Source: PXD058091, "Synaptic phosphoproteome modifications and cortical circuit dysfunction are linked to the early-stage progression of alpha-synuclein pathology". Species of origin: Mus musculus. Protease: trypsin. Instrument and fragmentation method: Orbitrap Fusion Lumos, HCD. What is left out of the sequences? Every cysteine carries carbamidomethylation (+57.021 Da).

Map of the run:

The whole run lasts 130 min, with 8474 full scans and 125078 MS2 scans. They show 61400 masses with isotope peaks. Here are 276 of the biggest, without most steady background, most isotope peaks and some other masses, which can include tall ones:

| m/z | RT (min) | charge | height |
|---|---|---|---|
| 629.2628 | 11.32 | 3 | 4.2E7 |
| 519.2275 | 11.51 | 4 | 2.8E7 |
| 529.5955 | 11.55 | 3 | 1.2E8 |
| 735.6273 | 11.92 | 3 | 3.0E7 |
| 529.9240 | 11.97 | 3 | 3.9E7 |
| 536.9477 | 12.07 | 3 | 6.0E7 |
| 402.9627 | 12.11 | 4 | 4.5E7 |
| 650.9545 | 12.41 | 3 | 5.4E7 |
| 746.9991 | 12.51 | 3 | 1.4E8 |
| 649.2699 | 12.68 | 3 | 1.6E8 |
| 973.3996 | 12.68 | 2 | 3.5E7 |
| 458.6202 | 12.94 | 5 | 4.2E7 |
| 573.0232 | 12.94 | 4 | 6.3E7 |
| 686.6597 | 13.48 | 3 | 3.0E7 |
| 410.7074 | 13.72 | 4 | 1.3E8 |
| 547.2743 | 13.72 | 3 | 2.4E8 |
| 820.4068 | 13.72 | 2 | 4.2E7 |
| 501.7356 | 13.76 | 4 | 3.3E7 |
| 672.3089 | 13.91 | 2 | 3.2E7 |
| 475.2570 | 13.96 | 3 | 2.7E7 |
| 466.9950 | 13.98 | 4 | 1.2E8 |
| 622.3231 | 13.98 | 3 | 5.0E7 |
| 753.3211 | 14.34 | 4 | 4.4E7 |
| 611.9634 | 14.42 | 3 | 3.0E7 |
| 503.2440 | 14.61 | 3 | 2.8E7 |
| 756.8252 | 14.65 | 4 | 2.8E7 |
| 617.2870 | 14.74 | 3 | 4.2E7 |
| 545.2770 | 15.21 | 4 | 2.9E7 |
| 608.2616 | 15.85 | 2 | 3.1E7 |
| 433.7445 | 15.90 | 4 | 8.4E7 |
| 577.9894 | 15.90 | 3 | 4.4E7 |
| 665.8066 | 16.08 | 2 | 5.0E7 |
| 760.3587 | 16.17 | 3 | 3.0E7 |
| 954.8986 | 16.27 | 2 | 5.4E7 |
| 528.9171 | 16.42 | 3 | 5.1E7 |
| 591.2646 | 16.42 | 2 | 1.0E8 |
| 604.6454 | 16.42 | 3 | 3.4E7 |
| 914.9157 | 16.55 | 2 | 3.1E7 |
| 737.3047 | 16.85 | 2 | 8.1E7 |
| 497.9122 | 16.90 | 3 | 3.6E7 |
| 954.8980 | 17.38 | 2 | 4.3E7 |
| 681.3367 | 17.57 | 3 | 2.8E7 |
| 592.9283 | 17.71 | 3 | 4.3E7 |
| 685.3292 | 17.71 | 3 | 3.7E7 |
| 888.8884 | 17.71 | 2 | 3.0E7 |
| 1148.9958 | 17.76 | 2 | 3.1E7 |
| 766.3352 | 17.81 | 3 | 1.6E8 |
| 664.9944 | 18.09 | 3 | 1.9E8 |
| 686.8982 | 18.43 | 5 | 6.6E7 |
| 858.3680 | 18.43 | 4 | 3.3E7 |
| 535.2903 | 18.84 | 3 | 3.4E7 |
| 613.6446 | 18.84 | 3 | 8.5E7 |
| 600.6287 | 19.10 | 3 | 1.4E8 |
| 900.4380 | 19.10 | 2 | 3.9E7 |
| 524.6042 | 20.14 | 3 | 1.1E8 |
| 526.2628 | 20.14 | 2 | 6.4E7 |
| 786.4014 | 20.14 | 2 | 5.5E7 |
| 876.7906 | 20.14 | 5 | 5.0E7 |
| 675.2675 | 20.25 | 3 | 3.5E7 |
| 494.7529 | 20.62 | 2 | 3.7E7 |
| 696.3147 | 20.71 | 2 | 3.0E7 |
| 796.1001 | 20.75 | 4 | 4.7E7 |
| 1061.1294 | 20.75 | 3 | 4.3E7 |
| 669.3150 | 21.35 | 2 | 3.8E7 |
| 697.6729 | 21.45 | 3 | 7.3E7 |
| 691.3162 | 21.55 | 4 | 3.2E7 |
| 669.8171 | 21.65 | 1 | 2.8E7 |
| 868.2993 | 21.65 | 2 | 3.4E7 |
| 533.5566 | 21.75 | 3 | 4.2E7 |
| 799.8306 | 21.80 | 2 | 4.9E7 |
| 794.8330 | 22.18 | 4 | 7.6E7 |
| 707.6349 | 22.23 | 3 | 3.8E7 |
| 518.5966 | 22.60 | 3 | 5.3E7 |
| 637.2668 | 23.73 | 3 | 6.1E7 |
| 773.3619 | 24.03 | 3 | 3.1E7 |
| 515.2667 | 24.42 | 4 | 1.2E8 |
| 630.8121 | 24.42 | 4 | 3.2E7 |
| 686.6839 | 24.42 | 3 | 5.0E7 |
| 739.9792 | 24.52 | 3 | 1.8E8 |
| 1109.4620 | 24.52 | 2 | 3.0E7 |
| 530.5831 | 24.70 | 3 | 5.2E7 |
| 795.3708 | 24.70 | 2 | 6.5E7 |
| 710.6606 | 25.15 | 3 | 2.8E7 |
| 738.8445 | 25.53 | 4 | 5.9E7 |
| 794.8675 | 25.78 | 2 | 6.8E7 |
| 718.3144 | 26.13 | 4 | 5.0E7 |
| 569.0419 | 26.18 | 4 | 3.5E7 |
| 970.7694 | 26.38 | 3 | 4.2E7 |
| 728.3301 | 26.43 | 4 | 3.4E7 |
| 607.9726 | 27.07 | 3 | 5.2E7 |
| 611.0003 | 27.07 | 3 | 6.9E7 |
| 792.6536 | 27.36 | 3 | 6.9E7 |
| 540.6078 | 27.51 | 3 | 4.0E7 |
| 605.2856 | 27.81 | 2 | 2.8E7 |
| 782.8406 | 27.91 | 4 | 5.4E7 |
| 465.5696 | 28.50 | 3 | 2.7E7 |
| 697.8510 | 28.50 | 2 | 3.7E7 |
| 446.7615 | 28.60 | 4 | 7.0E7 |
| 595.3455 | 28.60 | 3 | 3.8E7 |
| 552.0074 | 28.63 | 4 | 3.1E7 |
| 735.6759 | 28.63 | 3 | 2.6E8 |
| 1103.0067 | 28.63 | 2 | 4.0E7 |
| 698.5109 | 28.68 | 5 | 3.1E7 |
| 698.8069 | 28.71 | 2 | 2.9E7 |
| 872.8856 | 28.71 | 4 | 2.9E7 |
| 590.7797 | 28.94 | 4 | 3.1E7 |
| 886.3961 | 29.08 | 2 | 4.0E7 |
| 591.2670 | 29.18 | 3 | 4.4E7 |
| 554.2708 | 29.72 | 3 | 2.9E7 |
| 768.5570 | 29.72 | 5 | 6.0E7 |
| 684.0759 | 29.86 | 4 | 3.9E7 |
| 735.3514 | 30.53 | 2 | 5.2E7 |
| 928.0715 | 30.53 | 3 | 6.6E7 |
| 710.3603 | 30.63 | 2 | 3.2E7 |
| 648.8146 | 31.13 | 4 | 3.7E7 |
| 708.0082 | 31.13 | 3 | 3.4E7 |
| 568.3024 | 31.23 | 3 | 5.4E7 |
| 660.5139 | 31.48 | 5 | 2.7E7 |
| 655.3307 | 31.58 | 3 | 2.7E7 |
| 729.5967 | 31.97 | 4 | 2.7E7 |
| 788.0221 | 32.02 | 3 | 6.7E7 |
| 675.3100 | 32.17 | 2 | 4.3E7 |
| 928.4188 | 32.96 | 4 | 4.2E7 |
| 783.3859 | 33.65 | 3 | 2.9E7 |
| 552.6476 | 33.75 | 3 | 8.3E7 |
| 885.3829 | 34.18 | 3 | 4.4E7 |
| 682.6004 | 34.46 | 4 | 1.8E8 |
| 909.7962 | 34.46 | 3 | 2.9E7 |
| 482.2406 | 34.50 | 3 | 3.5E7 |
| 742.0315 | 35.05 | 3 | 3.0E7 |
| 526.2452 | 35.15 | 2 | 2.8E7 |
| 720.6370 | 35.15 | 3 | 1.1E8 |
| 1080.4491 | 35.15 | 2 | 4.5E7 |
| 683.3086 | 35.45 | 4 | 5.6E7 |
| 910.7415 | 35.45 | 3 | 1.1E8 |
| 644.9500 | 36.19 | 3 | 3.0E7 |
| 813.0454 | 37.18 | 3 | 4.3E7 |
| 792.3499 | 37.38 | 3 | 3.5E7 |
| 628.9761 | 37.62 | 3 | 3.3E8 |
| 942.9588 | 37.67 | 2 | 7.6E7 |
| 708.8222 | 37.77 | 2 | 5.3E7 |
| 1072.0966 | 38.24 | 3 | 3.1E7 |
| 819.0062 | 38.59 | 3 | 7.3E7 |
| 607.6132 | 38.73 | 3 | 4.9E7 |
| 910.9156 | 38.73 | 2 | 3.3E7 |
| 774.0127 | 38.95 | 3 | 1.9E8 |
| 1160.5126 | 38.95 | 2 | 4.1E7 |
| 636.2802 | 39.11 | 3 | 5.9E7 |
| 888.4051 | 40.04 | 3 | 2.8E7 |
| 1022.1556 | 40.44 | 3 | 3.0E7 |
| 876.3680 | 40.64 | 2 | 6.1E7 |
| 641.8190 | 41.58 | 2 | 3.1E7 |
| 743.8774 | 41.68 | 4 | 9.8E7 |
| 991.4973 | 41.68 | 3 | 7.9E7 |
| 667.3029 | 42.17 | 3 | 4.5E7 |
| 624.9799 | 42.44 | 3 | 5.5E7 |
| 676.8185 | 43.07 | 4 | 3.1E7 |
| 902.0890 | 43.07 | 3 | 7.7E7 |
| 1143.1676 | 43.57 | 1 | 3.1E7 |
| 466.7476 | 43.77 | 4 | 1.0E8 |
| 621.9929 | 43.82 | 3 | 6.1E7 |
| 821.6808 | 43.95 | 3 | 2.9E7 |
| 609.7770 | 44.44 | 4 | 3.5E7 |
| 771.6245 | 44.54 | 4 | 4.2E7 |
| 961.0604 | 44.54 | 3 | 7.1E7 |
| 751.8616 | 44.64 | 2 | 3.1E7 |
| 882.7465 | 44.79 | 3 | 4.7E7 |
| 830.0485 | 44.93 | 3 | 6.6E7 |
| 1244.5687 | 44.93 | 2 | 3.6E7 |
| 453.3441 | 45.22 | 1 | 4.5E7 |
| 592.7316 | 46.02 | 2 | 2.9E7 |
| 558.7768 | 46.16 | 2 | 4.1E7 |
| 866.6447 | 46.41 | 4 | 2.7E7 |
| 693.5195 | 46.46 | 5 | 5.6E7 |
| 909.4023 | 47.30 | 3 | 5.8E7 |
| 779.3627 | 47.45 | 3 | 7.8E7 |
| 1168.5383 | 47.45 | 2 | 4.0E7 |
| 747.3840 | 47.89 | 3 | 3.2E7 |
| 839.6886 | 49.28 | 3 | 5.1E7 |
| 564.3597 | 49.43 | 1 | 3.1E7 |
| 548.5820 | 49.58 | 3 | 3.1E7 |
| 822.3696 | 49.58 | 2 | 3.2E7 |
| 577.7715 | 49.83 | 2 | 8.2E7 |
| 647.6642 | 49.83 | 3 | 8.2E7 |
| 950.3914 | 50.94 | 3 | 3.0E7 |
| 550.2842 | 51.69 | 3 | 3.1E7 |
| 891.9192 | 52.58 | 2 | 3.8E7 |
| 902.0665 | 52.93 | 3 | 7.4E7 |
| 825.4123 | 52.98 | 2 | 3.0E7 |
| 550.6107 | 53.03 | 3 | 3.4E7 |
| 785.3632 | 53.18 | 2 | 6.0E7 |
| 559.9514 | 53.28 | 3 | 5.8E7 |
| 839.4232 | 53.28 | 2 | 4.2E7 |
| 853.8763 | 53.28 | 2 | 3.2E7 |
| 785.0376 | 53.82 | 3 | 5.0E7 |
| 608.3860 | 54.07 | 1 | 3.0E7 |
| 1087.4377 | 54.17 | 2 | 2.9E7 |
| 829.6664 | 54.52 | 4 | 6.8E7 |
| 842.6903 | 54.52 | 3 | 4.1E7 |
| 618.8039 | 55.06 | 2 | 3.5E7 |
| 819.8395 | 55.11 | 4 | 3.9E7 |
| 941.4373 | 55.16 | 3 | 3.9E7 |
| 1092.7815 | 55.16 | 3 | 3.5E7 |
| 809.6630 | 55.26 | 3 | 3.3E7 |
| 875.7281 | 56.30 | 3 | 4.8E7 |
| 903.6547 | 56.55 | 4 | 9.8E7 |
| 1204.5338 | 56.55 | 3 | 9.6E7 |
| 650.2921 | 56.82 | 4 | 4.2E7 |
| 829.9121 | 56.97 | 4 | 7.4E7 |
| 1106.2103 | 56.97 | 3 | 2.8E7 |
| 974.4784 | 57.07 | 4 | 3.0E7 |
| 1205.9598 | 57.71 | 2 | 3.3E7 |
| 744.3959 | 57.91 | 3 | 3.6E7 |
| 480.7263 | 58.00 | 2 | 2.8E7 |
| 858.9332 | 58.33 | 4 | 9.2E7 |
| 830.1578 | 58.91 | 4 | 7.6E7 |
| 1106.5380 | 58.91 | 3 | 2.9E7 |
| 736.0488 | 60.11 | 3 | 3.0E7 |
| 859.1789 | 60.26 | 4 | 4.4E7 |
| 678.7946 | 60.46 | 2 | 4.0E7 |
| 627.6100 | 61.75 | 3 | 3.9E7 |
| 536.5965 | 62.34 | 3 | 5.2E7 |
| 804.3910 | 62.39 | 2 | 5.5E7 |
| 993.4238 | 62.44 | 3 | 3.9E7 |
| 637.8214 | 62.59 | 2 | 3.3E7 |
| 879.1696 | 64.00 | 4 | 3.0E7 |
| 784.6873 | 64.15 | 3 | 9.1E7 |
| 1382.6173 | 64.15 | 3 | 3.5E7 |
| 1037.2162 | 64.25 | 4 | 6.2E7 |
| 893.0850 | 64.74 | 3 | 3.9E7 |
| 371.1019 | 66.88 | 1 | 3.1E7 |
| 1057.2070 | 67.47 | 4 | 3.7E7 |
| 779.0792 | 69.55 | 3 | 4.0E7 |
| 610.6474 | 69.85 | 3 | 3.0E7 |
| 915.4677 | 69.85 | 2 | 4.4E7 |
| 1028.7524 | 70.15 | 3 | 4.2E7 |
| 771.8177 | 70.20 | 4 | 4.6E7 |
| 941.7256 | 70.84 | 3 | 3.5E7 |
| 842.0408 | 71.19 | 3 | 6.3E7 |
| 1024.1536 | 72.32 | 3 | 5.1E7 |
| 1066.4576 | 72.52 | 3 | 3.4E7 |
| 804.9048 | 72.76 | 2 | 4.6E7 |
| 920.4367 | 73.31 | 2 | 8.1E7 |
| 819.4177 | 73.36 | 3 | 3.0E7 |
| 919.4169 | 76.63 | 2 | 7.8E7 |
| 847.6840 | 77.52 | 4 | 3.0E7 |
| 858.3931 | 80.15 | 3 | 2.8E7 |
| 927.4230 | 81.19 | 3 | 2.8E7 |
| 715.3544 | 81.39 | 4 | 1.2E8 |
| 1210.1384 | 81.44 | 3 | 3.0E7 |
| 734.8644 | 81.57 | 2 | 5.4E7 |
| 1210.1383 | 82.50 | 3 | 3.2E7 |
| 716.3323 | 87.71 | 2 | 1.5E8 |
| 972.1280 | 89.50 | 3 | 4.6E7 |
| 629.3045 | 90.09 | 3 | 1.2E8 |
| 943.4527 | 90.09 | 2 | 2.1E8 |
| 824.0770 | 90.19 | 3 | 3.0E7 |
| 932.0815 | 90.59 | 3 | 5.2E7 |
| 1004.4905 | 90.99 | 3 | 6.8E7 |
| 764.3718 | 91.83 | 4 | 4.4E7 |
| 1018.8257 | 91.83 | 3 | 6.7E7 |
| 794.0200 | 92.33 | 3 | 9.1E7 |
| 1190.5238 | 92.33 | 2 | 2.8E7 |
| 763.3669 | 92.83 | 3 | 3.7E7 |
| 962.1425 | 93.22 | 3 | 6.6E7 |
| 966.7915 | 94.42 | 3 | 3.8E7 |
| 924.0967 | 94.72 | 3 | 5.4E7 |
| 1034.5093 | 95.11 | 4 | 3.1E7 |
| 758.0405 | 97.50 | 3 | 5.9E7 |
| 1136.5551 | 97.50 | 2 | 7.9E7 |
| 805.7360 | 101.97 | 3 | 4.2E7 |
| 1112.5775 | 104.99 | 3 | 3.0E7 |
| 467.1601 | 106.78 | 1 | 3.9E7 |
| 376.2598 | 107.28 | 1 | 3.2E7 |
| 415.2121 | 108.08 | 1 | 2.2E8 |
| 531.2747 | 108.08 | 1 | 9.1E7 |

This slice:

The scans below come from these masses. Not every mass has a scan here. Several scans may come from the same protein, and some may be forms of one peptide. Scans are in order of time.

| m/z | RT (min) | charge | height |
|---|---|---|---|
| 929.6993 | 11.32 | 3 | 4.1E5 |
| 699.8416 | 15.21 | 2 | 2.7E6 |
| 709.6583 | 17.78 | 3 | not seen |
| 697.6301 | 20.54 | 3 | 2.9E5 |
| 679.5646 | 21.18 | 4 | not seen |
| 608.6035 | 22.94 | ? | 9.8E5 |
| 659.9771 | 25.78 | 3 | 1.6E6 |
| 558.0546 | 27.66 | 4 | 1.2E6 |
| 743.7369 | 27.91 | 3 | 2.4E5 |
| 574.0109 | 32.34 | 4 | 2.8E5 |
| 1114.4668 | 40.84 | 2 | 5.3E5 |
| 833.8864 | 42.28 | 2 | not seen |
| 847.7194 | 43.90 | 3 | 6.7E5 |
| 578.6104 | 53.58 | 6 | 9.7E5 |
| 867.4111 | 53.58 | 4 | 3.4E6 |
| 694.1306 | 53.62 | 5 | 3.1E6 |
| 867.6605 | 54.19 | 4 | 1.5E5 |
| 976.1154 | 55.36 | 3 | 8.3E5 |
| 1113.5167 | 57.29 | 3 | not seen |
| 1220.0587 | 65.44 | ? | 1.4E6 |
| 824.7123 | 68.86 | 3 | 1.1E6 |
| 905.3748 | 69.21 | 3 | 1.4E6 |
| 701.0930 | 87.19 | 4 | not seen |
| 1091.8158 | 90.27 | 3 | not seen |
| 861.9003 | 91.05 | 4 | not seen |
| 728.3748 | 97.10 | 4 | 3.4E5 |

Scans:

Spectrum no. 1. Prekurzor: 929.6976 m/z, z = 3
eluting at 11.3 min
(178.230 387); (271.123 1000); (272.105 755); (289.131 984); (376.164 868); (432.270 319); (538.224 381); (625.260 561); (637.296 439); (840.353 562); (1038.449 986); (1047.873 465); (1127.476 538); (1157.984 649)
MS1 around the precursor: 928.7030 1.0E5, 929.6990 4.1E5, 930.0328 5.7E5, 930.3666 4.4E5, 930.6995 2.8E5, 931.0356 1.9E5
Top candidate: CKSPT[Phospho]SDHVN[Deamidated]GHCTSPTSQSCSSGK
Match confidence: 65%
Alternative assignments: CKSPTSDHVNGHCTS[Phospho]PTSQSCSSGK at M+1 (15%)
Assigned peaks for the first candidate: 538.224 (y5+), 625.260 (y6+), 840.353 (y8+), 1038.449 (y10+), 289.131 (b2+), 376.164 (b3+), 271.123 (b2-H2O+), 272.105 (b2-NH3+)

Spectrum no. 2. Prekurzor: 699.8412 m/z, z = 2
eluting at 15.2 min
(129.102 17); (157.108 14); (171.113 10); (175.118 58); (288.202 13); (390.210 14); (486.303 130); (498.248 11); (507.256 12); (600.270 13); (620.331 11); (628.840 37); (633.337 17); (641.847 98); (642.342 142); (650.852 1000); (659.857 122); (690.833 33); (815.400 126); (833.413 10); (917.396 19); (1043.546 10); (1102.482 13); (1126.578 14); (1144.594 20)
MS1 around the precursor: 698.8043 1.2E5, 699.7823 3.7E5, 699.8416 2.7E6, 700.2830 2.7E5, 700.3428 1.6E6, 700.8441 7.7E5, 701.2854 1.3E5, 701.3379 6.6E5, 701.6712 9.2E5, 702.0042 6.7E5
Top candidate: RTATSASAS[Phospho]PTLR
Match confidence: 65%
Alternative assignments: RTATSAS[Phospho]ASPTLR (10%); RTATS[Phospho]ASASPTLR (10%)
The site of the modification is ambiguous.
Assigned peaks for the first candidate: 175.118 (y1+), 288.202 (y2+), 486.303 (y4+), 157.108 (y1-H2O+), 1043.546 (y11-H3PO4+), 1144.594 (y12-H3PO4+), 815.400 (b9-H3PO4+), 507.256 (b11-H3PO4++), 1126.578 (b12-H3PO4+), 650.852 (precursor-H3PO4++), 690.833 (precursor-H2O++)

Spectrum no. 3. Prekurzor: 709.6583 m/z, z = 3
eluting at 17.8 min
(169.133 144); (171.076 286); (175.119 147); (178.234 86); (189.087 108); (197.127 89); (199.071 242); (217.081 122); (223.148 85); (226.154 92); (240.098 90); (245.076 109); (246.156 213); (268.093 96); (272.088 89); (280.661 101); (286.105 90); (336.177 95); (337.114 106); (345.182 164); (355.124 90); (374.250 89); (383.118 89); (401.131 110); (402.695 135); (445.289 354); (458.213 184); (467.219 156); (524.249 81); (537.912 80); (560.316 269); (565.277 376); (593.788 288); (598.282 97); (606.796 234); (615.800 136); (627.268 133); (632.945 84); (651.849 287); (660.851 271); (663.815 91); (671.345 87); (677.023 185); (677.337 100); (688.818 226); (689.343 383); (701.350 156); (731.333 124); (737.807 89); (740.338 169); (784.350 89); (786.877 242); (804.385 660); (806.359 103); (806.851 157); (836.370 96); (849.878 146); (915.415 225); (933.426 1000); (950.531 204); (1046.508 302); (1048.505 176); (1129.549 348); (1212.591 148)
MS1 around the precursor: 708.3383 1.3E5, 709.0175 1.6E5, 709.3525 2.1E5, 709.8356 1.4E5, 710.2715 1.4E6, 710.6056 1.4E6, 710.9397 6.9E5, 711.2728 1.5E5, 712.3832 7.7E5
Top candidate: AADDKVAILT[Phospho]DDEEEQKR at M+1
Match confidence: 35%
Assigned peaks: 175.119 (y1+), 560.316 (y4+), 280.661 (y4++), 345.182 (y5++), 933.426 (y7+), 467.219 (y7++), 671.345 (b7+), 336.177 (b7++), 915.415 (y7-H2O+), 458.213 (y7-H2O++), 804.385 (y13-H2O++), 240.098 (b3-H2O+), 355.124 (b4-H2O+)

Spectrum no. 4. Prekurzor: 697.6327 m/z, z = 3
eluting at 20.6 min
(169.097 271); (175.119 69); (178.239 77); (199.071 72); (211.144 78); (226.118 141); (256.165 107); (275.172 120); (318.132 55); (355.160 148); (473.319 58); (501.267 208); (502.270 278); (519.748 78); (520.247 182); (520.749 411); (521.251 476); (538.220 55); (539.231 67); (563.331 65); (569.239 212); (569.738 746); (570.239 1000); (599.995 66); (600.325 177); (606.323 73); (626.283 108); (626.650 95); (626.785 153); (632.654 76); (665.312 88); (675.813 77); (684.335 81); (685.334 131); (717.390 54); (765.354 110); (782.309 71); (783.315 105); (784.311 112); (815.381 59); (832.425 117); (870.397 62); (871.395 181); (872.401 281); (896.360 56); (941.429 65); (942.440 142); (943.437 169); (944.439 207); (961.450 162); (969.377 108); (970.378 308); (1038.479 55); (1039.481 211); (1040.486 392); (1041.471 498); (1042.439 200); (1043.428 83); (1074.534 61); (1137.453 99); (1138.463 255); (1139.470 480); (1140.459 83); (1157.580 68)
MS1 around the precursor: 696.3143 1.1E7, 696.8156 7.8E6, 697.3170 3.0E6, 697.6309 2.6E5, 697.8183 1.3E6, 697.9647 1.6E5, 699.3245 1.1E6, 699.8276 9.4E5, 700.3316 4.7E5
Top candidate: ESTES[Phospho]SNTTIEDEDVKAR
Match confidence: 35%
Alternative assignments: ESTESS[Phospho]NTTIEDEDVKAR (15%); ESTESSNTT[Phospho]IEDEDVKAR (15%); ES[Phospho]TESSNTTIEDEDVKAR (10%)
The site of the modification is ambiguous.
Assigned peaks for the first candidate: 175.119 (y1+), 473.319 (y4+), 717.390 (y6+), 832.425 (y7+), 961.450 (y8+), 1074.534 (y9+), 318.132 (b3+), 815.381 (y7-NH3+), 943.437 (y8-H2O+), 944.439 (y8-NH3+), 1157.580 (y10-H2O+), 199.071 (b2-H2O+)

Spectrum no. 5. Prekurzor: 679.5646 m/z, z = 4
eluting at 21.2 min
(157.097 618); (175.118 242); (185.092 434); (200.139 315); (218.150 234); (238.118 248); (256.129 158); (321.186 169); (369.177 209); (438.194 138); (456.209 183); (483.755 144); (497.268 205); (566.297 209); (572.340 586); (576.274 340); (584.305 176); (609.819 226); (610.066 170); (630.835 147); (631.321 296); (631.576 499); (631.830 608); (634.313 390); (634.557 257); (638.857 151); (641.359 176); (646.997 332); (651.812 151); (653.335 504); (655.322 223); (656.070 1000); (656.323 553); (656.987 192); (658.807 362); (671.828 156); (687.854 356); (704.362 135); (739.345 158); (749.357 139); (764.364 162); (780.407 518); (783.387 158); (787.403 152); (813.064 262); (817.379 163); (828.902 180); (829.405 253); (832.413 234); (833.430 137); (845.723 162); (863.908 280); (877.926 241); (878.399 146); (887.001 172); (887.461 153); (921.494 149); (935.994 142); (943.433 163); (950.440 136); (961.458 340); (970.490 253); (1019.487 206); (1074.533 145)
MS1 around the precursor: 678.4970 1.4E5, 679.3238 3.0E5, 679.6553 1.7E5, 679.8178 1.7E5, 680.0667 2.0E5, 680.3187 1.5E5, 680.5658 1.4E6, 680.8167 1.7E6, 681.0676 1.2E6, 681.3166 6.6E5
Top candidate: KPDGVKES[Phospho]TESSNTTIEDEDVKAR
Match confidence: 20%
Alternative assignments: KPDGVKESTES[Phospho]SNTTIEDEDVKAR (15%); KPDGVKEST[Phospho]ESSNTTIEDEDVKAR (10%); KPDGVKESTESS[Phospho]NTTIEDEDVKAR (10%)
The site of the modification is ambiguous.
Assigned peaks for the first candidate: 175.118 (y1+), 832.413 (y7+), 961.458 (y8+), 1074.533 (y9+), 497.268 (b5+), 943.433 (y8-H2O+), 828.902 (b16-H3PO4++), 829.405 (b16-H3PO4++ 13C)

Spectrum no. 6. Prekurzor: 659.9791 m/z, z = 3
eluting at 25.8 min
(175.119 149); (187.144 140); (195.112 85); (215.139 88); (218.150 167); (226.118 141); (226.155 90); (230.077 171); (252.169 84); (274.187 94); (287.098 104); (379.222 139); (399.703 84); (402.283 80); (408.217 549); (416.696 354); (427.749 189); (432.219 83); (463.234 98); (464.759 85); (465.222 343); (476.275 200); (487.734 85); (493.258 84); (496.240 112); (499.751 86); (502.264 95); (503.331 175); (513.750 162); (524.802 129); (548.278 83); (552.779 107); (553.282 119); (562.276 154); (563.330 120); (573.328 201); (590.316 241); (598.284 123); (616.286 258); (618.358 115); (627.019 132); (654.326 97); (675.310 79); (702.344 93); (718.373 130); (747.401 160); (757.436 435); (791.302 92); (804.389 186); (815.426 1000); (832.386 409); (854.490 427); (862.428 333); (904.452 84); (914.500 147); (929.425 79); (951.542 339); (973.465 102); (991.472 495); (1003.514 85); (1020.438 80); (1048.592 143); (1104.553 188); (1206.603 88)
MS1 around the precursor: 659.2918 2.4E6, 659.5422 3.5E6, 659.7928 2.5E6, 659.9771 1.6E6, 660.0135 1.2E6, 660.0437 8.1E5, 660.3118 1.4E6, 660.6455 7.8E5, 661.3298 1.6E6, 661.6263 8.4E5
Top candidate: no peptide assigned

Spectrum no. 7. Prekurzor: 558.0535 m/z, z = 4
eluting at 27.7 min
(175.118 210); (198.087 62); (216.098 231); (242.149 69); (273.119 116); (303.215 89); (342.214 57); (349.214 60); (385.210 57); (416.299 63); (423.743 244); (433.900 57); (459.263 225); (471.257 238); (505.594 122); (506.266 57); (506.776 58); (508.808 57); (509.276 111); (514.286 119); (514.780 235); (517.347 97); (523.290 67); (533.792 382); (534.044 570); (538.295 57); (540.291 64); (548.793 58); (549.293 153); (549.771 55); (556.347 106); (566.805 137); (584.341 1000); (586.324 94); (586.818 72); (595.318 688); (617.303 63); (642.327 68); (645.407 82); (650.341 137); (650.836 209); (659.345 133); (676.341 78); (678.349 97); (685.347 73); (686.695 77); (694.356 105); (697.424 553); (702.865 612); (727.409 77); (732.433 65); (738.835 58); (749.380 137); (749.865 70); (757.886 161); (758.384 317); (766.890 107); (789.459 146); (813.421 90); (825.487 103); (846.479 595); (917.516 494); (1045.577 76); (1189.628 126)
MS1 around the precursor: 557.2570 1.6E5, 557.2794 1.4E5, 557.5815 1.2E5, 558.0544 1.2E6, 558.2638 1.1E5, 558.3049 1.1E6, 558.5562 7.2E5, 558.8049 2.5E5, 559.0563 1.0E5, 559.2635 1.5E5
Top candidate: KAAAELLQSQGSQAGGSQTLKR
Match confidence: 99%
Assigned peaks: 175.118 (y1+), 303.215 (y2+), 416.299 (y3+), 517.347 (y4+), 645.407 (y5+), 732.433 (y6+), 789.459 (y7+), 846.479 (y8+), 423.743 (y8++), 917.516 (y9+), 459.263 (y9++), 1045.577 (y10+), 523.290 (y10++), 566.805 (y11++), 1189.628 (y12+), 595.318 (y12++), 659.345 (y13++), 702.865 (y14++), 766.890 (y15++), 342.214 (b4+), 471.257 (b5+), 584.341 (b6+), 697.424 (b7+), 349.214 (b7++), 825.487 (b8+), 549.293 (b11++), 749.380 (b16++), 514.286 (y10-H2O++), 514.780 (y10-NH3++), 650.341 (y13-H2O++), 650.836 (y13-NH3++), 694.356 (y14-NH3++), 757.886 (y15-H2O++), 758.384 (y15-NH3++), 540.291 (b11-H2O++), 556.347 (a6+), 198.087 (internal-QS-H2O), 216.098 (internal-QS), 242.149 (internal-LQ), 273.119 (internal-SQG), 385.210 (internal-AAEL)

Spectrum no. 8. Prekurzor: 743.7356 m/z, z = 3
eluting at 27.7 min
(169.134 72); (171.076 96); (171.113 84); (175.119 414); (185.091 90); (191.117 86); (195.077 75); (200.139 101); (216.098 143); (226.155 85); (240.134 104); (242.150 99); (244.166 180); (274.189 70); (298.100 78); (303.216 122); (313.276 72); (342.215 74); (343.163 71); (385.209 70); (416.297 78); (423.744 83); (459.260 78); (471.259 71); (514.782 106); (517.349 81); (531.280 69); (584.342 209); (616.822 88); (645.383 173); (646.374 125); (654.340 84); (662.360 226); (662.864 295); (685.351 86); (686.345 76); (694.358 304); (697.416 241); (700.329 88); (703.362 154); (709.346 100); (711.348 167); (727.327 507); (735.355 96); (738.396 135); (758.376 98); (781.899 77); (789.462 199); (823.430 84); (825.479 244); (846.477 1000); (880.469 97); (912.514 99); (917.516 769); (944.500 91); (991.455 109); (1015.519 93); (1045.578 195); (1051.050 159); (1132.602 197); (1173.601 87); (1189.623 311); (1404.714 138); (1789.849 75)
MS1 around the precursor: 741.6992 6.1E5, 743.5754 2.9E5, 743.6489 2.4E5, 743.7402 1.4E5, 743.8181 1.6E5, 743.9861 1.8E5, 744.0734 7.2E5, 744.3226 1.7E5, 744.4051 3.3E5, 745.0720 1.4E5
Same neutral mass as scan 7, in a different charge state and at about the same time. Shared peaks include that scan's y4+, y7+, y8+, y8++, y9+, y9++, y10+ and y12+.
Top candidate: KAAAELLQSQGSQAGGSQTLKR
Match confidence: 99%
Assigned peaks: 175.119 (y1+), 303.216 (y2+), 416.297 (y3+), 517.349 (y4+), 789.462 (y7+), 846.477 (y8+), 423.744 (y8++), 917.516 (y9+), 459.260 (y9++), 1045.578 (y10+), 1132.602 (y11+), 1189.623 (y12+), 1404.714 (y14+), 823.430 (y16++), 944.500 (y18++), 1015.519 (y20++), 1051.050 (y21++), 200.139 (b2+), 342.215 (b4+), 471.259 (b5+), 584.342 (b6+), 697.416 (b7+), 825.479 (b8+), 912.514 (b9+), 514.782 (y10-NH3++), 694.358 (y14-NH3++), 758.376 (y15-NH3++), 216.098 (internal-QS), 242.150 (internal-LQ), 343.163 (internal-AAAE), 385.209 (internal-AAEL)

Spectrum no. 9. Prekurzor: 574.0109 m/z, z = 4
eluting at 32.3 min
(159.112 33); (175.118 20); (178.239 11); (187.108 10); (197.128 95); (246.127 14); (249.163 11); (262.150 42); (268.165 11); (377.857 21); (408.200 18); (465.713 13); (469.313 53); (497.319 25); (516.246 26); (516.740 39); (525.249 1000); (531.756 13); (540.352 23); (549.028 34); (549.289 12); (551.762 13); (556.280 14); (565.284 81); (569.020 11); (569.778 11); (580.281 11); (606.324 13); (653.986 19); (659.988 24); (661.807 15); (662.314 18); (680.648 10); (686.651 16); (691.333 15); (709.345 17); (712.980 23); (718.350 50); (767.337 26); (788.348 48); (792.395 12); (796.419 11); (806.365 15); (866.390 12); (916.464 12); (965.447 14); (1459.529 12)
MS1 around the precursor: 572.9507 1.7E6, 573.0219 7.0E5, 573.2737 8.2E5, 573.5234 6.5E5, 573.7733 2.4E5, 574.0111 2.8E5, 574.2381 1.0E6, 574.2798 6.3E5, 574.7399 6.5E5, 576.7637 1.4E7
Top candidate: no reliable match

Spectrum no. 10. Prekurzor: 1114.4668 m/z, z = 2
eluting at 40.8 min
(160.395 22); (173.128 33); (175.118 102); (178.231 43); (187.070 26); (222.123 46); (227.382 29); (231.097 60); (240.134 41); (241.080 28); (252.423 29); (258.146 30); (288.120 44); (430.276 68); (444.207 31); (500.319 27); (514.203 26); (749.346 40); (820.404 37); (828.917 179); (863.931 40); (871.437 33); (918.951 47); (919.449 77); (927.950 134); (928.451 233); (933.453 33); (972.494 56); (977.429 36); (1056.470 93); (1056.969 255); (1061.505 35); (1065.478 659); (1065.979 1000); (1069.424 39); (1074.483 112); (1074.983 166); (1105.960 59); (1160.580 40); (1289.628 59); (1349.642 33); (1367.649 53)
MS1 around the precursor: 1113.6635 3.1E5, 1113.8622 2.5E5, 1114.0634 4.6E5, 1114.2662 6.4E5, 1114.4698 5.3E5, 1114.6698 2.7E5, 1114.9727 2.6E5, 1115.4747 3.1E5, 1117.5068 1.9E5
Top candidate: CDES[Phospho]PNREVQSSEAEALAR
Match confidence: 90%
Assigned peaks: 175.118 (y1+), 430.276 (y4+), 933.453 (y9+), 1061.505 (y10+), 1160.580 (y11+), 1289.628 (y12+), 828.917 (y15++), 820.404 (y15-NH3++), 927.950 (y17-H3PO4++), 1069.424 (b9-H3PO4+), 1065.478 (precursor-H3PO4++), 1105.960 (precursor-NH3++), 288.120 (internal-SEA), 444.207 (internal-EVQS), 928.451 (y17-H3PO4++ 13C), 1065.979 (precursor-H3PO4++ 13C)

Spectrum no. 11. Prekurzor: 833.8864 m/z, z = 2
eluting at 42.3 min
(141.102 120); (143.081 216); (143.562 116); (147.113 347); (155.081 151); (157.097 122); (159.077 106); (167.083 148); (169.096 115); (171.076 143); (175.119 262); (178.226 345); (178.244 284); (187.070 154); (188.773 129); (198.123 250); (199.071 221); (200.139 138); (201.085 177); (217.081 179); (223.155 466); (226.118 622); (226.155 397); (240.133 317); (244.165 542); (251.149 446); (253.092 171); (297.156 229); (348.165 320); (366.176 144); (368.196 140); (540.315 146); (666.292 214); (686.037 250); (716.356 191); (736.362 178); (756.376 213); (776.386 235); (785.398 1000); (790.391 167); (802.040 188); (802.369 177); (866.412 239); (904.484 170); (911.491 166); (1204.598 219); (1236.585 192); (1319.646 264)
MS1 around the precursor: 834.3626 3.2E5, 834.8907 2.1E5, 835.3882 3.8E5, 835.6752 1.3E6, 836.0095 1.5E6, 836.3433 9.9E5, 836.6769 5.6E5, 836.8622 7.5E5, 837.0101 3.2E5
Top candidate: HLDHYTVYNLS[Phospho]PK
Match confidence: 98%
Assigned peaks: 147.113 (y1+), 244.165 (y2+), 251.149 (b2+), 366.176 (b3+), 666.292 (b5+), 866.412 (b7+), 226.155 (y2-H2O+), 540.315 (y5-H3PO4+), 348.165 (b3-H2O+), 223.155 (a2+)

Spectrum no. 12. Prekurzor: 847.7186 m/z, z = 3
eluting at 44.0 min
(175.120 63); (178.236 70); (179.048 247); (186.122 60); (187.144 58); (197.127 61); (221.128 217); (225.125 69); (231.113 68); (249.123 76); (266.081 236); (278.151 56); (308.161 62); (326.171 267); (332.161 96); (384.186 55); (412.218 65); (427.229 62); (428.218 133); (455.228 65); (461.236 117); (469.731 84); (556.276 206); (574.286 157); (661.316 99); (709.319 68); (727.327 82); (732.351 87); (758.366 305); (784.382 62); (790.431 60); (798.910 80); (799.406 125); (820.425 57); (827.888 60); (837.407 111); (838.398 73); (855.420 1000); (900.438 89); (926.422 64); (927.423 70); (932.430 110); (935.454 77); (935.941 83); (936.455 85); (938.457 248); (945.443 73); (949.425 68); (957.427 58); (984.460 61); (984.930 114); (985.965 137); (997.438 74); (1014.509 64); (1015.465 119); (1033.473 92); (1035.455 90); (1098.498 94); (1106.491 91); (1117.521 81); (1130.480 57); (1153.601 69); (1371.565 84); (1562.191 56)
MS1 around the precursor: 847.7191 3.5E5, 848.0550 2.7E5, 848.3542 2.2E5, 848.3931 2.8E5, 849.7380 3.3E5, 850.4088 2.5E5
Top candidate: [Gln->pyro-Glu]-QLTFTAEDSGKESKT[Phospho]PPAEGQEK
Match confidence: 85%
Alternative assignments: [Gln->pyro-Glu]-QLTFTAEDSGKES[Phospho]KTPPAEGQEK (5%)
The site of the modification is ambiguous.
Assigned peaks for the first candidate: 461.236 (y4+), 661.316 (y6+), 758.366 (y7+), 855.420 (y8+), 428.218 (y8++), 225.125 (b2+), 326.171 (b3+), 574.286 (b5+), 837.407 (y8-H2O+), 838.398 (y8-NH3+), 938.457 (y9-H3PO4+), 469.731 (y9-H3PO4++), 935.454 (y18-H3PO4++), 985.965 (y19-H3PO4++), 308.161 (b3-H2O+), 455.228 (b4-H2O+), 556.276 (b5-H2O+), 197.127 (a2+), 186.122 (internal-GK), 221.128 (internal-TF-CO), 231.113 (internal-TF-H2O), 249.123 (internal-TF)

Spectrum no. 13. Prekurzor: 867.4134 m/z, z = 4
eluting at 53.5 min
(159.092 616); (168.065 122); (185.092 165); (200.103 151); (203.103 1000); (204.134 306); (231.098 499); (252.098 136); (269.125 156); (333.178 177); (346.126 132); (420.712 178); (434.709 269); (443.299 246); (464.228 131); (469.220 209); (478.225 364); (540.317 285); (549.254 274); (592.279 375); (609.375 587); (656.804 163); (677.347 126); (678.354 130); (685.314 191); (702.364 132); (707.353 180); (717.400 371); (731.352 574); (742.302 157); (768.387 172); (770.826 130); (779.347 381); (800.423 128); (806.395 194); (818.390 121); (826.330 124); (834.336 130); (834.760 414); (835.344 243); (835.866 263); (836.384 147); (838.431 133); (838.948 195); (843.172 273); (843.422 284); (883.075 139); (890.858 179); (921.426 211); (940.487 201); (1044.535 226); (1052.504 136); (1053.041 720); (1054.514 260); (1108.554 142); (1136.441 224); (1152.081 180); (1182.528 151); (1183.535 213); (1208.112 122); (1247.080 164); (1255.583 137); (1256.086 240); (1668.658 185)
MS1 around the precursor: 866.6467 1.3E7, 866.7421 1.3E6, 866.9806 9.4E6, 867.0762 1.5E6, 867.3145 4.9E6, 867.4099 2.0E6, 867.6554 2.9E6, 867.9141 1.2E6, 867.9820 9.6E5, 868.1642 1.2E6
Top candidate: RPFTNDHSLDEGMGLVHSNTATEHIPS[Phospho]PAKK
Match confidence: 90%
Assigned peaks: 443.299 (y4+), 707.353 (y6+), 731.352 (b6+), 434.709 (b7++), 478.225 (b8++), 592.279 (b10++), 656.804 (b11++), 685.314 (b12++), 779.347 (b14++), 1255.583 (b23++), 883.075 (b24+++), 609.375 (y6-H3PO4+), 800.423 (y15-H3PO4++), 469.220 (b8-H2O++), 770.826 (b14-NH3++), 1256.086 (b23++ 13C)

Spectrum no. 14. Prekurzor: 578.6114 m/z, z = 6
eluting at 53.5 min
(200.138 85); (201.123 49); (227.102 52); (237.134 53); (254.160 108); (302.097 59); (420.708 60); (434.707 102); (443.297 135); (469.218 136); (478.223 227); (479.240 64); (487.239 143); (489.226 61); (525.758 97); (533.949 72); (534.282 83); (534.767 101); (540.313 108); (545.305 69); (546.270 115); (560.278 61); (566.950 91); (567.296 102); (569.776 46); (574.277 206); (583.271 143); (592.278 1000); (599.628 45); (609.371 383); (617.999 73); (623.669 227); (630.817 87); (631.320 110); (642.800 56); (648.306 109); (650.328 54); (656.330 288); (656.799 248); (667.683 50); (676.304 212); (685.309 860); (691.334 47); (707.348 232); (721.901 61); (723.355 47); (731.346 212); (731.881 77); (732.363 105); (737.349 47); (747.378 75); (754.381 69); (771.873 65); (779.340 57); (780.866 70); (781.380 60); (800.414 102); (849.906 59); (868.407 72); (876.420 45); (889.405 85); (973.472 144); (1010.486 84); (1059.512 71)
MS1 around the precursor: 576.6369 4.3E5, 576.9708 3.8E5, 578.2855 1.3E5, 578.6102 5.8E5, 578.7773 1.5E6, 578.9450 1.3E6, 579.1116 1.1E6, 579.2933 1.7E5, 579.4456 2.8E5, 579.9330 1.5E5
Same neutral mass as scan 13, at another charge and at about the same time. Shared peaks include that scan's b7++, b8++, b10++, b11++, b12++, b14++, y4+ and y6+.
Top candidate: RPFTNDHSLDEGMGLVHSNTATEHIPS[Phospho]PAKK
Match confidence: 99%
Assigned peaks: 443.297 (y4+), 707.348 (y6+), 599.628 (y16+++), 656.330 (y18+++), 254.160 (b2+), 731.346 (b6+), 868.407 (b7+), 434.707 (b7++), 478.223 (b8++), 534.767 (b9++), 592.278 (b10++), 656.799 (b11++), 685.309 (b12++), 779.340 (b14++), 609.371 (y6-H3PO4+), 545.305 (y10-H3PO4++), 731.881 (y14-H3PO4++), 771.873 (y14-H2O++), 800.414 (y15-H3PO4++), 237.134 (b2-NH3+), 469.218 (b8-H2O++), 525.758 (b9-H2O++), 583.271 (b10-H2O++), 676.304 (b12-H2O++), 876.420 (b16-H2O++), 200.138 (internal-AK), 201.123 (internal-SL), 302.097 (internal-DEG)

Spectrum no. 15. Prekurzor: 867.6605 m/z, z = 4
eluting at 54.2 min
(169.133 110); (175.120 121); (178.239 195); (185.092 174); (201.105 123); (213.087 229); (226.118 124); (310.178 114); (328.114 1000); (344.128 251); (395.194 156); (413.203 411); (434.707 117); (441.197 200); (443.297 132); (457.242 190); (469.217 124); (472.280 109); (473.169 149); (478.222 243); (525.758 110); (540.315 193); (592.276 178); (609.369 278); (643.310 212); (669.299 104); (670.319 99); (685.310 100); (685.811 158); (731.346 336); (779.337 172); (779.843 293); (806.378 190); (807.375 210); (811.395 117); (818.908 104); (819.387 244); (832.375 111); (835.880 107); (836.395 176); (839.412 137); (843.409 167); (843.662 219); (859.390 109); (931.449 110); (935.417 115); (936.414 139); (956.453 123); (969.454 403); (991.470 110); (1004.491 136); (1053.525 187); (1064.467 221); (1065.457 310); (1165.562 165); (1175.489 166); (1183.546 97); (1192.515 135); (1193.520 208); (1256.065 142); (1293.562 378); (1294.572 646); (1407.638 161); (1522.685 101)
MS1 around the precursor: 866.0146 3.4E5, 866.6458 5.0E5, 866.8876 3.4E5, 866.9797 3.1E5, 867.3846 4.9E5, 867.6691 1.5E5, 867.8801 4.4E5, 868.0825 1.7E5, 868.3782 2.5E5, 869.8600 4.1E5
Top candidate: RPFTNDHSLDEGMGLVHSNTATEHIPS[Phospho]PAKK at M+1
Match confidence: 80%
Assigned peaks: 443.297 (y4+), 731.346 (b6+), 434.707 (b7++), 478.222 (b8++), 1183.546 (b10+), 592.276 (b10++), 685.310 (b12++), 779.337 (b14++), 835.880 (b15++), 609.369 (y6-H3PO4+), 469.217 (b8-H2O++), 525.758 (b9-H2O++), 1294.572 (b11-H2O+), 685.811 (b12++ 13C), 779.843 (b14++ 13C)

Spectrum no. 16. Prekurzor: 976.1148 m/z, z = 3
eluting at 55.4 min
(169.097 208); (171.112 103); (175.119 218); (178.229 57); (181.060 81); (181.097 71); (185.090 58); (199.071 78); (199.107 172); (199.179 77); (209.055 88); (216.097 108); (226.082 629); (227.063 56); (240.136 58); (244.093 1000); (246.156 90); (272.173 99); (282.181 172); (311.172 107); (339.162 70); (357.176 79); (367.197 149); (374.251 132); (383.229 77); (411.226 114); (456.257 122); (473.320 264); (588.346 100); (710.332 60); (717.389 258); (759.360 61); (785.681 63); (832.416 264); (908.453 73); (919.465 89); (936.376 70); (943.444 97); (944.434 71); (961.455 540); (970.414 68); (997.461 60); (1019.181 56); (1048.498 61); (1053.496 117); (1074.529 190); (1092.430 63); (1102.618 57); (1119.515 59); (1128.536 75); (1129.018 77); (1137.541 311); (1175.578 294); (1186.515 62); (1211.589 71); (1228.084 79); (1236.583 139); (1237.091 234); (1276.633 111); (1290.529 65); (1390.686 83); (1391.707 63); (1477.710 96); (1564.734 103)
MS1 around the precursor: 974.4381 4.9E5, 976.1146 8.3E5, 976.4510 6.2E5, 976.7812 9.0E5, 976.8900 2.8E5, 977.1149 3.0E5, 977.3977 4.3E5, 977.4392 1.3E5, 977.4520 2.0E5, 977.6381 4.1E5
Top candidate: ENIPTPALES[Phospho]TESSNTTIEDEDVKAR
Match confidence: 60%
Alternative assignments: ENIPTPALEST[Phospho]ESSNTTIEDEDVKAR (25%); ENIPTPALESTES[Phospho]SNTTIEDEDVKAR (10%)
The site of the modification is ambiguous.
Assigned peaks for the first candidate: 175.119 (y1+), 246.156 (y2+), 374.251 (y3+), 473.320 (y4+), 588.346 (y5+), 717.389 (y6+), 832.416 (y7+), 961.455 (y8+), 1074.529 (y9+), 1175.578 (y10+), 1276.633 (y11+), 1390.686 (y12+), 1477.710 (y13+), 1564.734 (y14+), 1186.515 (y21++), 244.093 (b2+), 357.176 (b3+), 944.434 (y8-NH3+), 1053.496 (y19-H3PO4++), 1137.541 (y21-H3PO4++), 1236.583 (y23-H3PO4++), 226.082 (b2-H2O+), 227.063 (b2-NH3+), 339.162 (b3-H2O+), 216.097 (a2+), 943.444 (precursor-H3PO4+++), 169.097 (internal-PA), 171.112 (internal-PT-CO), 181.097 (internal-PT-H2O), 199.107 (internal-PT), 282.181 (internal-PAL), 367.197 (internal-PTPA), 383.229 (internal-TPAL), 411.226 (internal-PALE), 1237.091 (y23-H3PO4++ 13C)

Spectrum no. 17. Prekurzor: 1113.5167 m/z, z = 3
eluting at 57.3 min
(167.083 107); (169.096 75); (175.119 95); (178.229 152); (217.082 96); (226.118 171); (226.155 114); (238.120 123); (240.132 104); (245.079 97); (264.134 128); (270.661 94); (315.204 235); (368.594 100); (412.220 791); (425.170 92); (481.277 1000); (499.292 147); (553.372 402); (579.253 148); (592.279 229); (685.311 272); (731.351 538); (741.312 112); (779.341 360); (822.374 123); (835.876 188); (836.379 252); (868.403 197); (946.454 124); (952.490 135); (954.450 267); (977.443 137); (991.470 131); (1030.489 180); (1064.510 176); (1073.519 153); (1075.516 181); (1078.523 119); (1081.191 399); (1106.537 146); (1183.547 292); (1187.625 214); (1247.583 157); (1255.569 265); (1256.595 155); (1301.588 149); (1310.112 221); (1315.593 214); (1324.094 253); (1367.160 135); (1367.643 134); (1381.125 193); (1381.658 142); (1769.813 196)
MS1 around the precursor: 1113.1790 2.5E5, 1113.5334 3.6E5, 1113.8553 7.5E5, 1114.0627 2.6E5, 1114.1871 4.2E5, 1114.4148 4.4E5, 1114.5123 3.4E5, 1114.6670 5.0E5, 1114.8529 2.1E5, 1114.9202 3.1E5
Relative to scan 13, the neutral mass is about 128.10 Da lighter. The peaks in common include that scan's b6+, b10++, b12++, b14++ and b23++. Shifted by that mass: scan 13's y4+ to 315.204 (y3+ here), y6+ to 579.253 (y5+ here).
Top candidate: RPFTNDHSLDEGMGLVHSNTATEHIPS[Phospho]PAK
Match confidence: 90%
Assigned peaks: 315.204 (y3+), 579.253 (y5+), 731.351 (b6+), 868.403 (b7+), 1183.547 (b10+), 592.279 (b10++), 685.311 (b12++), 779.341 (b14++), 835.876 (b15++), 1769.813 (b16+), 1255.569 (b23++), 1324.094 (b24++), 481.277 (y5-H3PO4+), 1315.593 (b24-NH3++), 836.379 (b15++ 13C)

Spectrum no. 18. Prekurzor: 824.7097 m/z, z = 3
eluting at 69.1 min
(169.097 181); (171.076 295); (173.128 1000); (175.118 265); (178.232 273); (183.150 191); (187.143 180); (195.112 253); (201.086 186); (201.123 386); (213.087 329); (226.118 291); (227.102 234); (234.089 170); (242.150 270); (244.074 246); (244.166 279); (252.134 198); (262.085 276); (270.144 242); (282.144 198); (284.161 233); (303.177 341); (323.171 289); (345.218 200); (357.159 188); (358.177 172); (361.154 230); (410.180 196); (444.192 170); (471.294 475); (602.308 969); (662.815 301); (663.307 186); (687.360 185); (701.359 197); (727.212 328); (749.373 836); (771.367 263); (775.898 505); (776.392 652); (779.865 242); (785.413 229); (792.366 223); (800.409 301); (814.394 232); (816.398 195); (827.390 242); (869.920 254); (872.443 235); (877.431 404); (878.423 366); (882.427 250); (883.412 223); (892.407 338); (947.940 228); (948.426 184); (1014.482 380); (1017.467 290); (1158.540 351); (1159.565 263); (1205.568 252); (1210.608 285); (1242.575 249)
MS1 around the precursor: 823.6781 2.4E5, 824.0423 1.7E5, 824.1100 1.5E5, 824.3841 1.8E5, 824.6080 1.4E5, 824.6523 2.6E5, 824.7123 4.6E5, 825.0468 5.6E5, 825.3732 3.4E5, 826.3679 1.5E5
Top candidate: SICTLQIT[Phospho]DTTGSHQFPAMQR
Match confidence: 45%
Alternative assignments: SICTLQITDTT[Phospho]GSHQFPAMQR (25%); SICTLQITDT[Phospho]TGSHQFPAMQR (25%)
The site of the modification is ambiguous.
Assigned peaks for the first candidate: 175.118 (y1+), 303.177 (y2+), 602.308 (y5+), 749.373 (y6+), 877.431 (y7+), 1014.482 (y8+), 1158.540 (y10+), 201.123 (b2+), 361.154 (b3+), 1242.575 (y11-NH3+), 444.192 (b4-H2O+), 173.128 (a2+), 410.180 (internal-GSHQ)

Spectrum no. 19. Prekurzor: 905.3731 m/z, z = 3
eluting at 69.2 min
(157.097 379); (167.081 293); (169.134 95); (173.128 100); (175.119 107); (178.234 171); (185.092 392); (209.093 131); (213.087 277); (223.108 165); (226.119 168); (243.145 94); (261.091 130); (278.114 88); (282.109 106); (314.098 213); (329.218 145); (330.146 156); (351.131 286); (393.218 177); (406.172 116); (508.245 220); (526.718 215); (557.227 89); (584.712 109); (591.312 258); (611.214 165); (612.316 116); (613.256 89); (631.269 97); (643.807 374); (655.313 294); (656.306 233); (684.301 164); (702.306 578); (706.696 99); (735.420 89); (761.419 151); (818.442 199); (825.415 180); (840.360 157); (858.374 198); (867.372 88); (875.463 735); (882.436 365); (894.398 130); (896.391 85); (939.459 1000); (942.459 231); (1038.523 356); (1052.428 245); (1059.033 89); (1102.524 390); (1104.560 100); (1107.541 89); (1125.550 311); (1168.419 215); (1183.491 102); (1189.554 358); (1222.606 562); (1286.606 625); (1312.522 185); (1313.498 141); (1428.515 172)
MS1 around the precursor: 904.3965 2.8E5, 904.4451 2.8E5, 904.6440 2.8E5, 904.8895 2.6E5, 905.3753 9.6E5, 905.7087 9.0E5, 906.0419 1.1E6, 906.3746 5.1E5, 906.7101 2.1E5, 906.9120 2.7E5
Top candidate: DSENKGASS[Phospho]PDMEPSYGGGLFDM[Oxidation]VK
Match confidence: 65%
Alternative assignments: DSENKGAS[Phospho]SPDMEPSYGGGLFDM[Oxidation]VK (35%)
The site of the modification is ambiguous.
Assigned peaks for the first candidate: 393.218 (y3+), 508.245 (y4+), 655.313 (y5+), 825.415 (y7+), 882.436 (y8+), 939.459 (y9+), 1102.524 (y10+), 1189.554 (y11+), 1286.606 (y12+), 643.807 (y12++), 631.269 (b6+), 702.306 (b7+), 1168.419 (b11+), 584.712 (b11++), 1428.515 (b13+), 329.218 (y3-CH4SO+), 591.312 (y5-CH4SO+), 761.419 (y7-CH4SO+), 818.442 (y8-CH4SO+), 875.463 (y9-CH4SO+), 1038.523 (y10-CH4SO+), 1222.606 (y12-CH4SO+), 1183.491 (y22-NH3++), 314.098 (b3-H2O+), 557.227 (b5-NH3+), 613.256 (b6-H2O+), 684.301 (b7-H2O+), 157.097 (internal-PS-CO), 167.081 (internal-PS-H2O), 185.092 (internal-PS), 213.087 (internal-PD), 243.145 (internal-NK), 261.091 (internal-ME), 278.114 (internal-YGG)

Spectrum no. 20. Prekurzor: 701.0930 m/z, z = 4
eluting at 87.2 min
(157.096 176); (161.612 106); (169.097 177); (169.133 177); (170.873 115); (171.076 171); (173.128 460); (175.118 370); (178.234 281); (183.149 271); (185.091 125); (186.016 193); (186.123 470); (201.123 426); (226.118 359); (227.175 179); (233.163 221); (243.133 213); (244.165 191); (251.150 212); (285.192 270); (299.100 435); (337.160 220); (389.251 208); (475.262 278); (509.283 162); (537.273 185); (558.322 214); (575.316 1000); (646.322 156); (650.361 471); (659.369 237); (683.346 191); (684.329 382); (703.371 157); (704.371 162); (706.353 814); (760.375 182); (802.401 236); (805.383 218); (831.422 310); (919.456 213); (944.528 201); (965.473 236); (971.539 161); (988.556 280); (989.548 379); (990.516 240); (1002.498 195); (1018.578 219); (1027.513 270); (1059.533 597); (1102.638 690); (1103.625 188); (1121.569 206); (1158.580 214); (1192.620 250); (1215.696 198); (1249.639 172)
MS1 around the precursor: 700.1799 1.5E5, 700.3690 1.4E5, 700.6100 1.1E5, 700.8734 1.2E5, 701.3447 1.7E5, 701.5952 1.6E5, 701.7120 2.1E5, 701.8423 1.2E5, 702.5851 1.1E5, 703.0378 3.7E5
Top candidate: SLAQHIPGPGS[Phospho]IEGMKGAAGGVMGELTR
Match confidence: 90%
Assigned peaks: 175.118 (y1+), 389.251 (y3+), 575.316 (y5+), 706.353 (y6+), 919.456 (y9+), 990.516 (y10+), 201.123 (b2+), 537.273 (b5+), 650.361 (b6+), 684.329 (b13++), 186.123 (y3-H2O++), 1027.513 (b11-H3PO4+), 173.128 (a2+), 244.165 (a3+), 509.283 (a5+), 337.160 (internal-AQH)

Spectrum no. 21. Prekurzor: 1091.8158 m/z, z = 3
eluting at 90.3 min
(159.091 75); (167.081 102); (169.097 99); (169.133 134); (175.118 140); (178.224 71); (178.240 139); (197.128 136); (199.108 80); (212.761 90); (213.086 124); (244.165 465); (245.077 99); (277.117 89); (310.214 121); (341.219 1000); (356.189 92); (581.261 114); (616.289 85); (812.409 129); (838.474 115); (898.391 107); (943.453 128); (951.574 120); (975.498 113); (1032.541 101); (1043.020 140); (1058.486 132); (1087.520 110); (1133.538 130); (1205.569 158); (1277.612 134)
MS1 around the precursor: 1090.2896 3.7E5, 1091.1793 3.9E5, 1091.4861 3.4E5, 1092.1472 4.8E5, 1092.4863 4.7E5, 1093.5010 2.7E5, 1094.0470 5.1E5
Top candidate: KSAPVLNQIFEEGES[Phospho]DDEFDMDENLPPK
Match confidence: 90%
Assigned peaks: 244.165 (y2+), 341.219 (y3+), 812.409 (y7+), 943.453 (y8+), 1058.486 (y9+), 1205.569 (y10+), 838.474 (b8+), 951.574 (b9+), 199.108 (b2-NH3+), 169.097 (internal-AP), 169.133 (internal-PV-CO), 197.128 (internal-PV), 245.077 (internal-DE), 277.117 (internal-FE), 310.214 (internal-PVL)

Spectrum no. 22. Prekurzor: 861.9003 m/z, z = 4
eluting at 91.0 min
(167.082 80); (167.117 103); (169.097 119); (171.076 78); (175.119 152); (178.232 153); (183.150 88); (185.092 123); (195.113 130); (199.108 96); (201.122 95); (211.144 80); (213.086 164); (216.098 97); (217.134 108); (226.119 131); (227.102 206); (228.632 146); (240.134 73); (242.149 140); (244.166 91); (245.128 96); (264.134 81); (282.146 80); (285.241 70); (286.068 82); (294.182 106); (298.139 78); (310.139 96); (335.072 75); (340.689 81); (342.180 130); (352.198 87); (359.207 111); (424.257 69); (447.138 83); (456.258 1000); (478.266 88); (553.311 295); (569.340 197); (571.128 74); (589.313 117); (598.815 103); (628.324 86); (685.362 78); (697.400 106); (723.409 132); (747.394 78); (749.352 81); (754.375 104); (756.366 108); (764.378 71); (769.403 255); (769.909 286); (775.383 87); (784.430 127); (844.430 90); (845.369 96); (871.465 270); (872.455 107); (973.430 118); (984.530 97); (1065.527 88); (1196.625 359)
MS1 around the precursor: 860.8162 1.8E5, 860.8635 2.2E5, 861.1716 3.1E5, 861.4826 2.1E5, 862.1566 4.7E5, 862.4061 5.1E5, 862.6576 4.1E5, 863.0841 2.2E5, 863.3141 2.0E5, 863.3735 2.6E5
Top candidate: LQCDVEDIIT[Phospho]PEPETSPPFPDLSSQLPPSR
Match confidence: 50%
Alternative assignments: LQCDVEDIITPEPETS[Phospho]PPFPDLSSQLPPSR (35%)
The site of the modification is ambiguous.
Assigned peaks for the first candidate: 175.119 (y1+), 359.207 (y3+), 456.258 (y4+), 228.632 (y4++), 569.340 (y5+), 697.400 (y6+), 784.430 (y7+), 871.465 (y8+), 1196.625 (y11+), 598.815 (y11++), 769.403 (y14++), 242.149 (b2+), 973.430 (b8+), 245.128 (y2-NH3+), 342.180 (y3-NH3+), 340.689 (y6-NH3++), 167.082 (internal-SP-H2O), 167.117 (internal-PP-CO), 183.150 (internal-LP-CO), 185.092 (internal-SP), 195.113 (internal-PP), 199.108 (internal-PE-CO), 201.122 (internal-LS), 211.144 (internal-LP), 213.086 (internal-PD), 216.098 (internal-SQ), 227.102 (internal-PE), 264.134 (internal-SPP-H2O), 282.146 (internal-SPP), 769.909 (y14++ 13C)

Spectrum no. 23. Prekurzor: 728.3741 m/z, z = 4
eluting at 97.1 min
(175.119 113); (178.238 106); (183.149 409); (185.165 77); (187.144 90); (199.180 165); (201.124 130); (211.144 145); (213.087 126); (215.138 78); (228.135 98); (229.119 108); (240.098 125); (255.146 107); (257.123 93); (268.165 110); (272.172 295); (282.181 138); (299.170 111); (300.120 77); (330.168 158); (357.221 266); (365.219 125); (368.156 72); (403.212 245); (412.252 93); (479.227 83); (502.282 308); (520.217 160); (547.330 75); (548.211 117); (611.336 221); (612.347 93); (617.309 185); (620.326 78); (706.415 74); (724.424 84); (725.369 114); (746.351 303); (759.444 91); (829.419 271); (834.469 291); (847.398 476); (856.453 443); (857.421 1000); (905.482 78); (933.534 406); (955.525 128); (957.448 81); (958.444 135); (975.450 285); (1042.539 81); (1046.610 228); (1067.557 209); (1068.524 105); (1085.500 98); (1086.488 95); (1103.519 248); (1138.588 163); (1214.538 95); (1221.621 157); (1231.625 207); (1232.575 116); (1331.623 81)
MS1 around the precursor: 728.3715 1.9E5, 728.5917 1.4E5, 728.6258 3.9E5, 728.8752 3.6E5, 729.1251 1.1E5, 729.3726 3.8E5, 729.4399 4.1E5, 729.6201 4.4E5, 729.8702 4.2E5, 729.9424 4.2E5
Top candidate: IPVPSS[Phospho]PVPIATIDLVQQQTEDVMPR
Match confidence: 70%
Alternative assignments: IPVPS[Phospho]SPVPIATIDLVQQQTEDVMPR (25%)
The site of the modification is ambiguous.
Assigned peaks for the first candidate: 175.119 (y1+), 272.172 (y2+), 403.212 (y3+), 502.282 (y4+), 617.309 (y5+), 746.351 (y6+), 847.398 (y7+), 975.450 (y8+), 1103.519 (y9+), 211.144 (b2+), 857.421 (b8+), 1067.557 (b10+), 1138.588 (b11+), 255.146 (y2-NH3+), 957.448 (y8-H2O+), 479.227 (y8-H2O++), 1085.500 (y9-H2O+), 1086.488 (y9-NH3+), 1214.538 (y10-NH3+), 759.444 (b8-H3PO4+), 1221.621 (b12-H2O+), 183.149 (a2+), 829.419 (a8+), 187.144 (internal-TI-CO), 201.124 (internal-ID-CO), 215.138 (internal-TI), 228.135 (internal-VQ), 229.119 (internal-ID), 257.123 (internal-QQ), 282.181 (internal-PIA), 330.168 (internal-TID), 548.211 (internal-PVPSS[Phospho]), 611.336 (internal-PIATID)

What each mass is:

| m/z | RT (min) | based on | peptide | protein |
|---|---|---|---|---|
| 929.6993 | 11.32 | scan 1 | CKSPT[Phospho]SDHVN[Deamidated]GHCTSPTSQSCSSGK (uncertain) | Stxbp5l, if the peptide is right |
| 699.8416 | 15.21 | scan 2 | RTATSASAS[Phospho]PTLR (uncertain) | Dnajc6, if the peptide is right |
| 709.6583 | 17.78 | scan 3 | AADDKVAILT[Phospho]DDEEEQKR at M+1 (only a guess) | Mfsd6, if the peptide is right |
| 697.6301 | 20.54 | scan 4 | ESTES[Phospho]SNTTIEDEDVKAR (only a guess) | Camk2d, if the peptide is right |
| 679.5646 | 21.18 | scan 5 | KPDGVKES[Phospho]TESSNTTIEDEDVKAR (only a guess) | Camk2d, if the peptide is right |
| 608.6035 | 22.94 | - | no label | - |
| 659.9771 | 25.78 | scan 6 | no label | - |
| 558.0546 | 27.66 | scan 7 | KAAAELLQSQGSQAGGSQTLKR | Septin6 |
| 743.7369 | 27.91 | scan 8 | KAAAELLQSQGSQAGGSQTLKR | Septin6 |
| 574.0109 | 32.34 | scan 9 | no label | - |
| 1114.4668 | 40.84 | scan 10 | CDES[Phospho]PNREVQSSEAEALAR | Diras2 |
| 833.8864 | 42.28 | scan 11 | HLDHYTVYNLS[Phospho]PK | Dnajc6 |
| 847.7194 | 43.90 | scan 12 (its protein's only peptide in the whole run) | [Gln->pyro-Glu]-QLTFTAEDSGKESKT[Phospho]PPAEGQEK (site uncertain) | Tsnax (rests on one peptide) |
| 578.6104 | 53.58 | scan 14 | RPFTNDHSLDEGMGLVHSNTATEHIPS[Phospho]PAKK | Hmgcs1 |
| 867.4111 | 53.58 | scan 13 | RPFTNDHSLDEGMGLVHSNTATEHIPS[Phospho]PAKK | Hmgcs1 |
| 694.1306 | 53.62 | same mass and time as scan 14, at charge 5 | RPFTNDHSLDEGMGLVHSNTATEHIPS[Phospho]PAKK | Hmgcs1 |
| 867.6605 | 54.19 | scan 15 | RPFTNDHSLDEGMGLVHSNTATEHIPS[Phospho]PAKK at M+1 (uncertain) | Hmgcs1, if the peptide is right |
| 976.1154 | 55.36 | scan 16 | ENIPTPALES[Phospho]TESSNTTIEDEDVKAR (site uncertain) | a variant or close relative of Camk2d |
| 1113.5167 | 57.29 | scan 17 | RPFTNDHSLDEGMGLVHSNTATEHIPS[Phospho]PAK | Hmgcs1 |
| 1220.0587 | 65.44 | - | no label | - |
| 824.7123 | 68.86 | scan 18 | SICTLQIT[Phospho]DTTGSHQFPAMQR (site uncertain) | Diras2 |
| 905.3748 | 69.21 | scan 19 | DSENKGASS[Phospho]PDMEPSYGGGLFDM[Oxidation]VK (site uncertain) | Dnajc6 |
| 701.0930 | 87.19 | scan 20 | SLAQHIPGPGS[Phospho]IEGMKGAAGGVMGELTR | Stxbp5l |
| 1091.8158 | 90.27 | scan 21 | KSAPVLNQIFEEGES[Phospho]DDEFDMDENLPPK | Snrk |
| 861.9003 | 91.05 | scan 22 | LQCDVEDIIT[Phospho]PEPETSPPFPDLSSQLPPSR (site uncertain) | Stxbp5l |
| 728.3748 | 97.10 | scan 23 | IPVPSS[Phospho]PVPIATIDLVQQQTEDVMPR (site uncertain) | Mfsd6 |

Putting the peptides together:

- Scans 10 and 18: 2 peptides of GTP-binding protein Di-Ras2 (Diras2, Q5PR73). These scans cover residues 53-73 and 123-141 of its 199 residues.
- Scans 11 and 19: 2 peptides of Auxilin (Dnajc6, Q80TZ3). These scans cover residues 28-52 and 127-139 of its 938 residues. Scan 2 may belong here too.
- Scans 13, 14 and 17: 2 peptides of Hydroxymethylglutaryl-coenzyme A synthase C-terminal domain-containing protein (Hmgcs1, Q3UJQ2). These scans cover residues 54-84 of its 105 residues. Scan 15 may belong here too.
- Scans 20 and 22: 2 peptides of Syntaxin-binding protein 5-like (Stxbp5l, Q5DQR4). These scans cover residues 558-587 and 1110-1137 of its 1185 residues. Scan 1 may belong here too.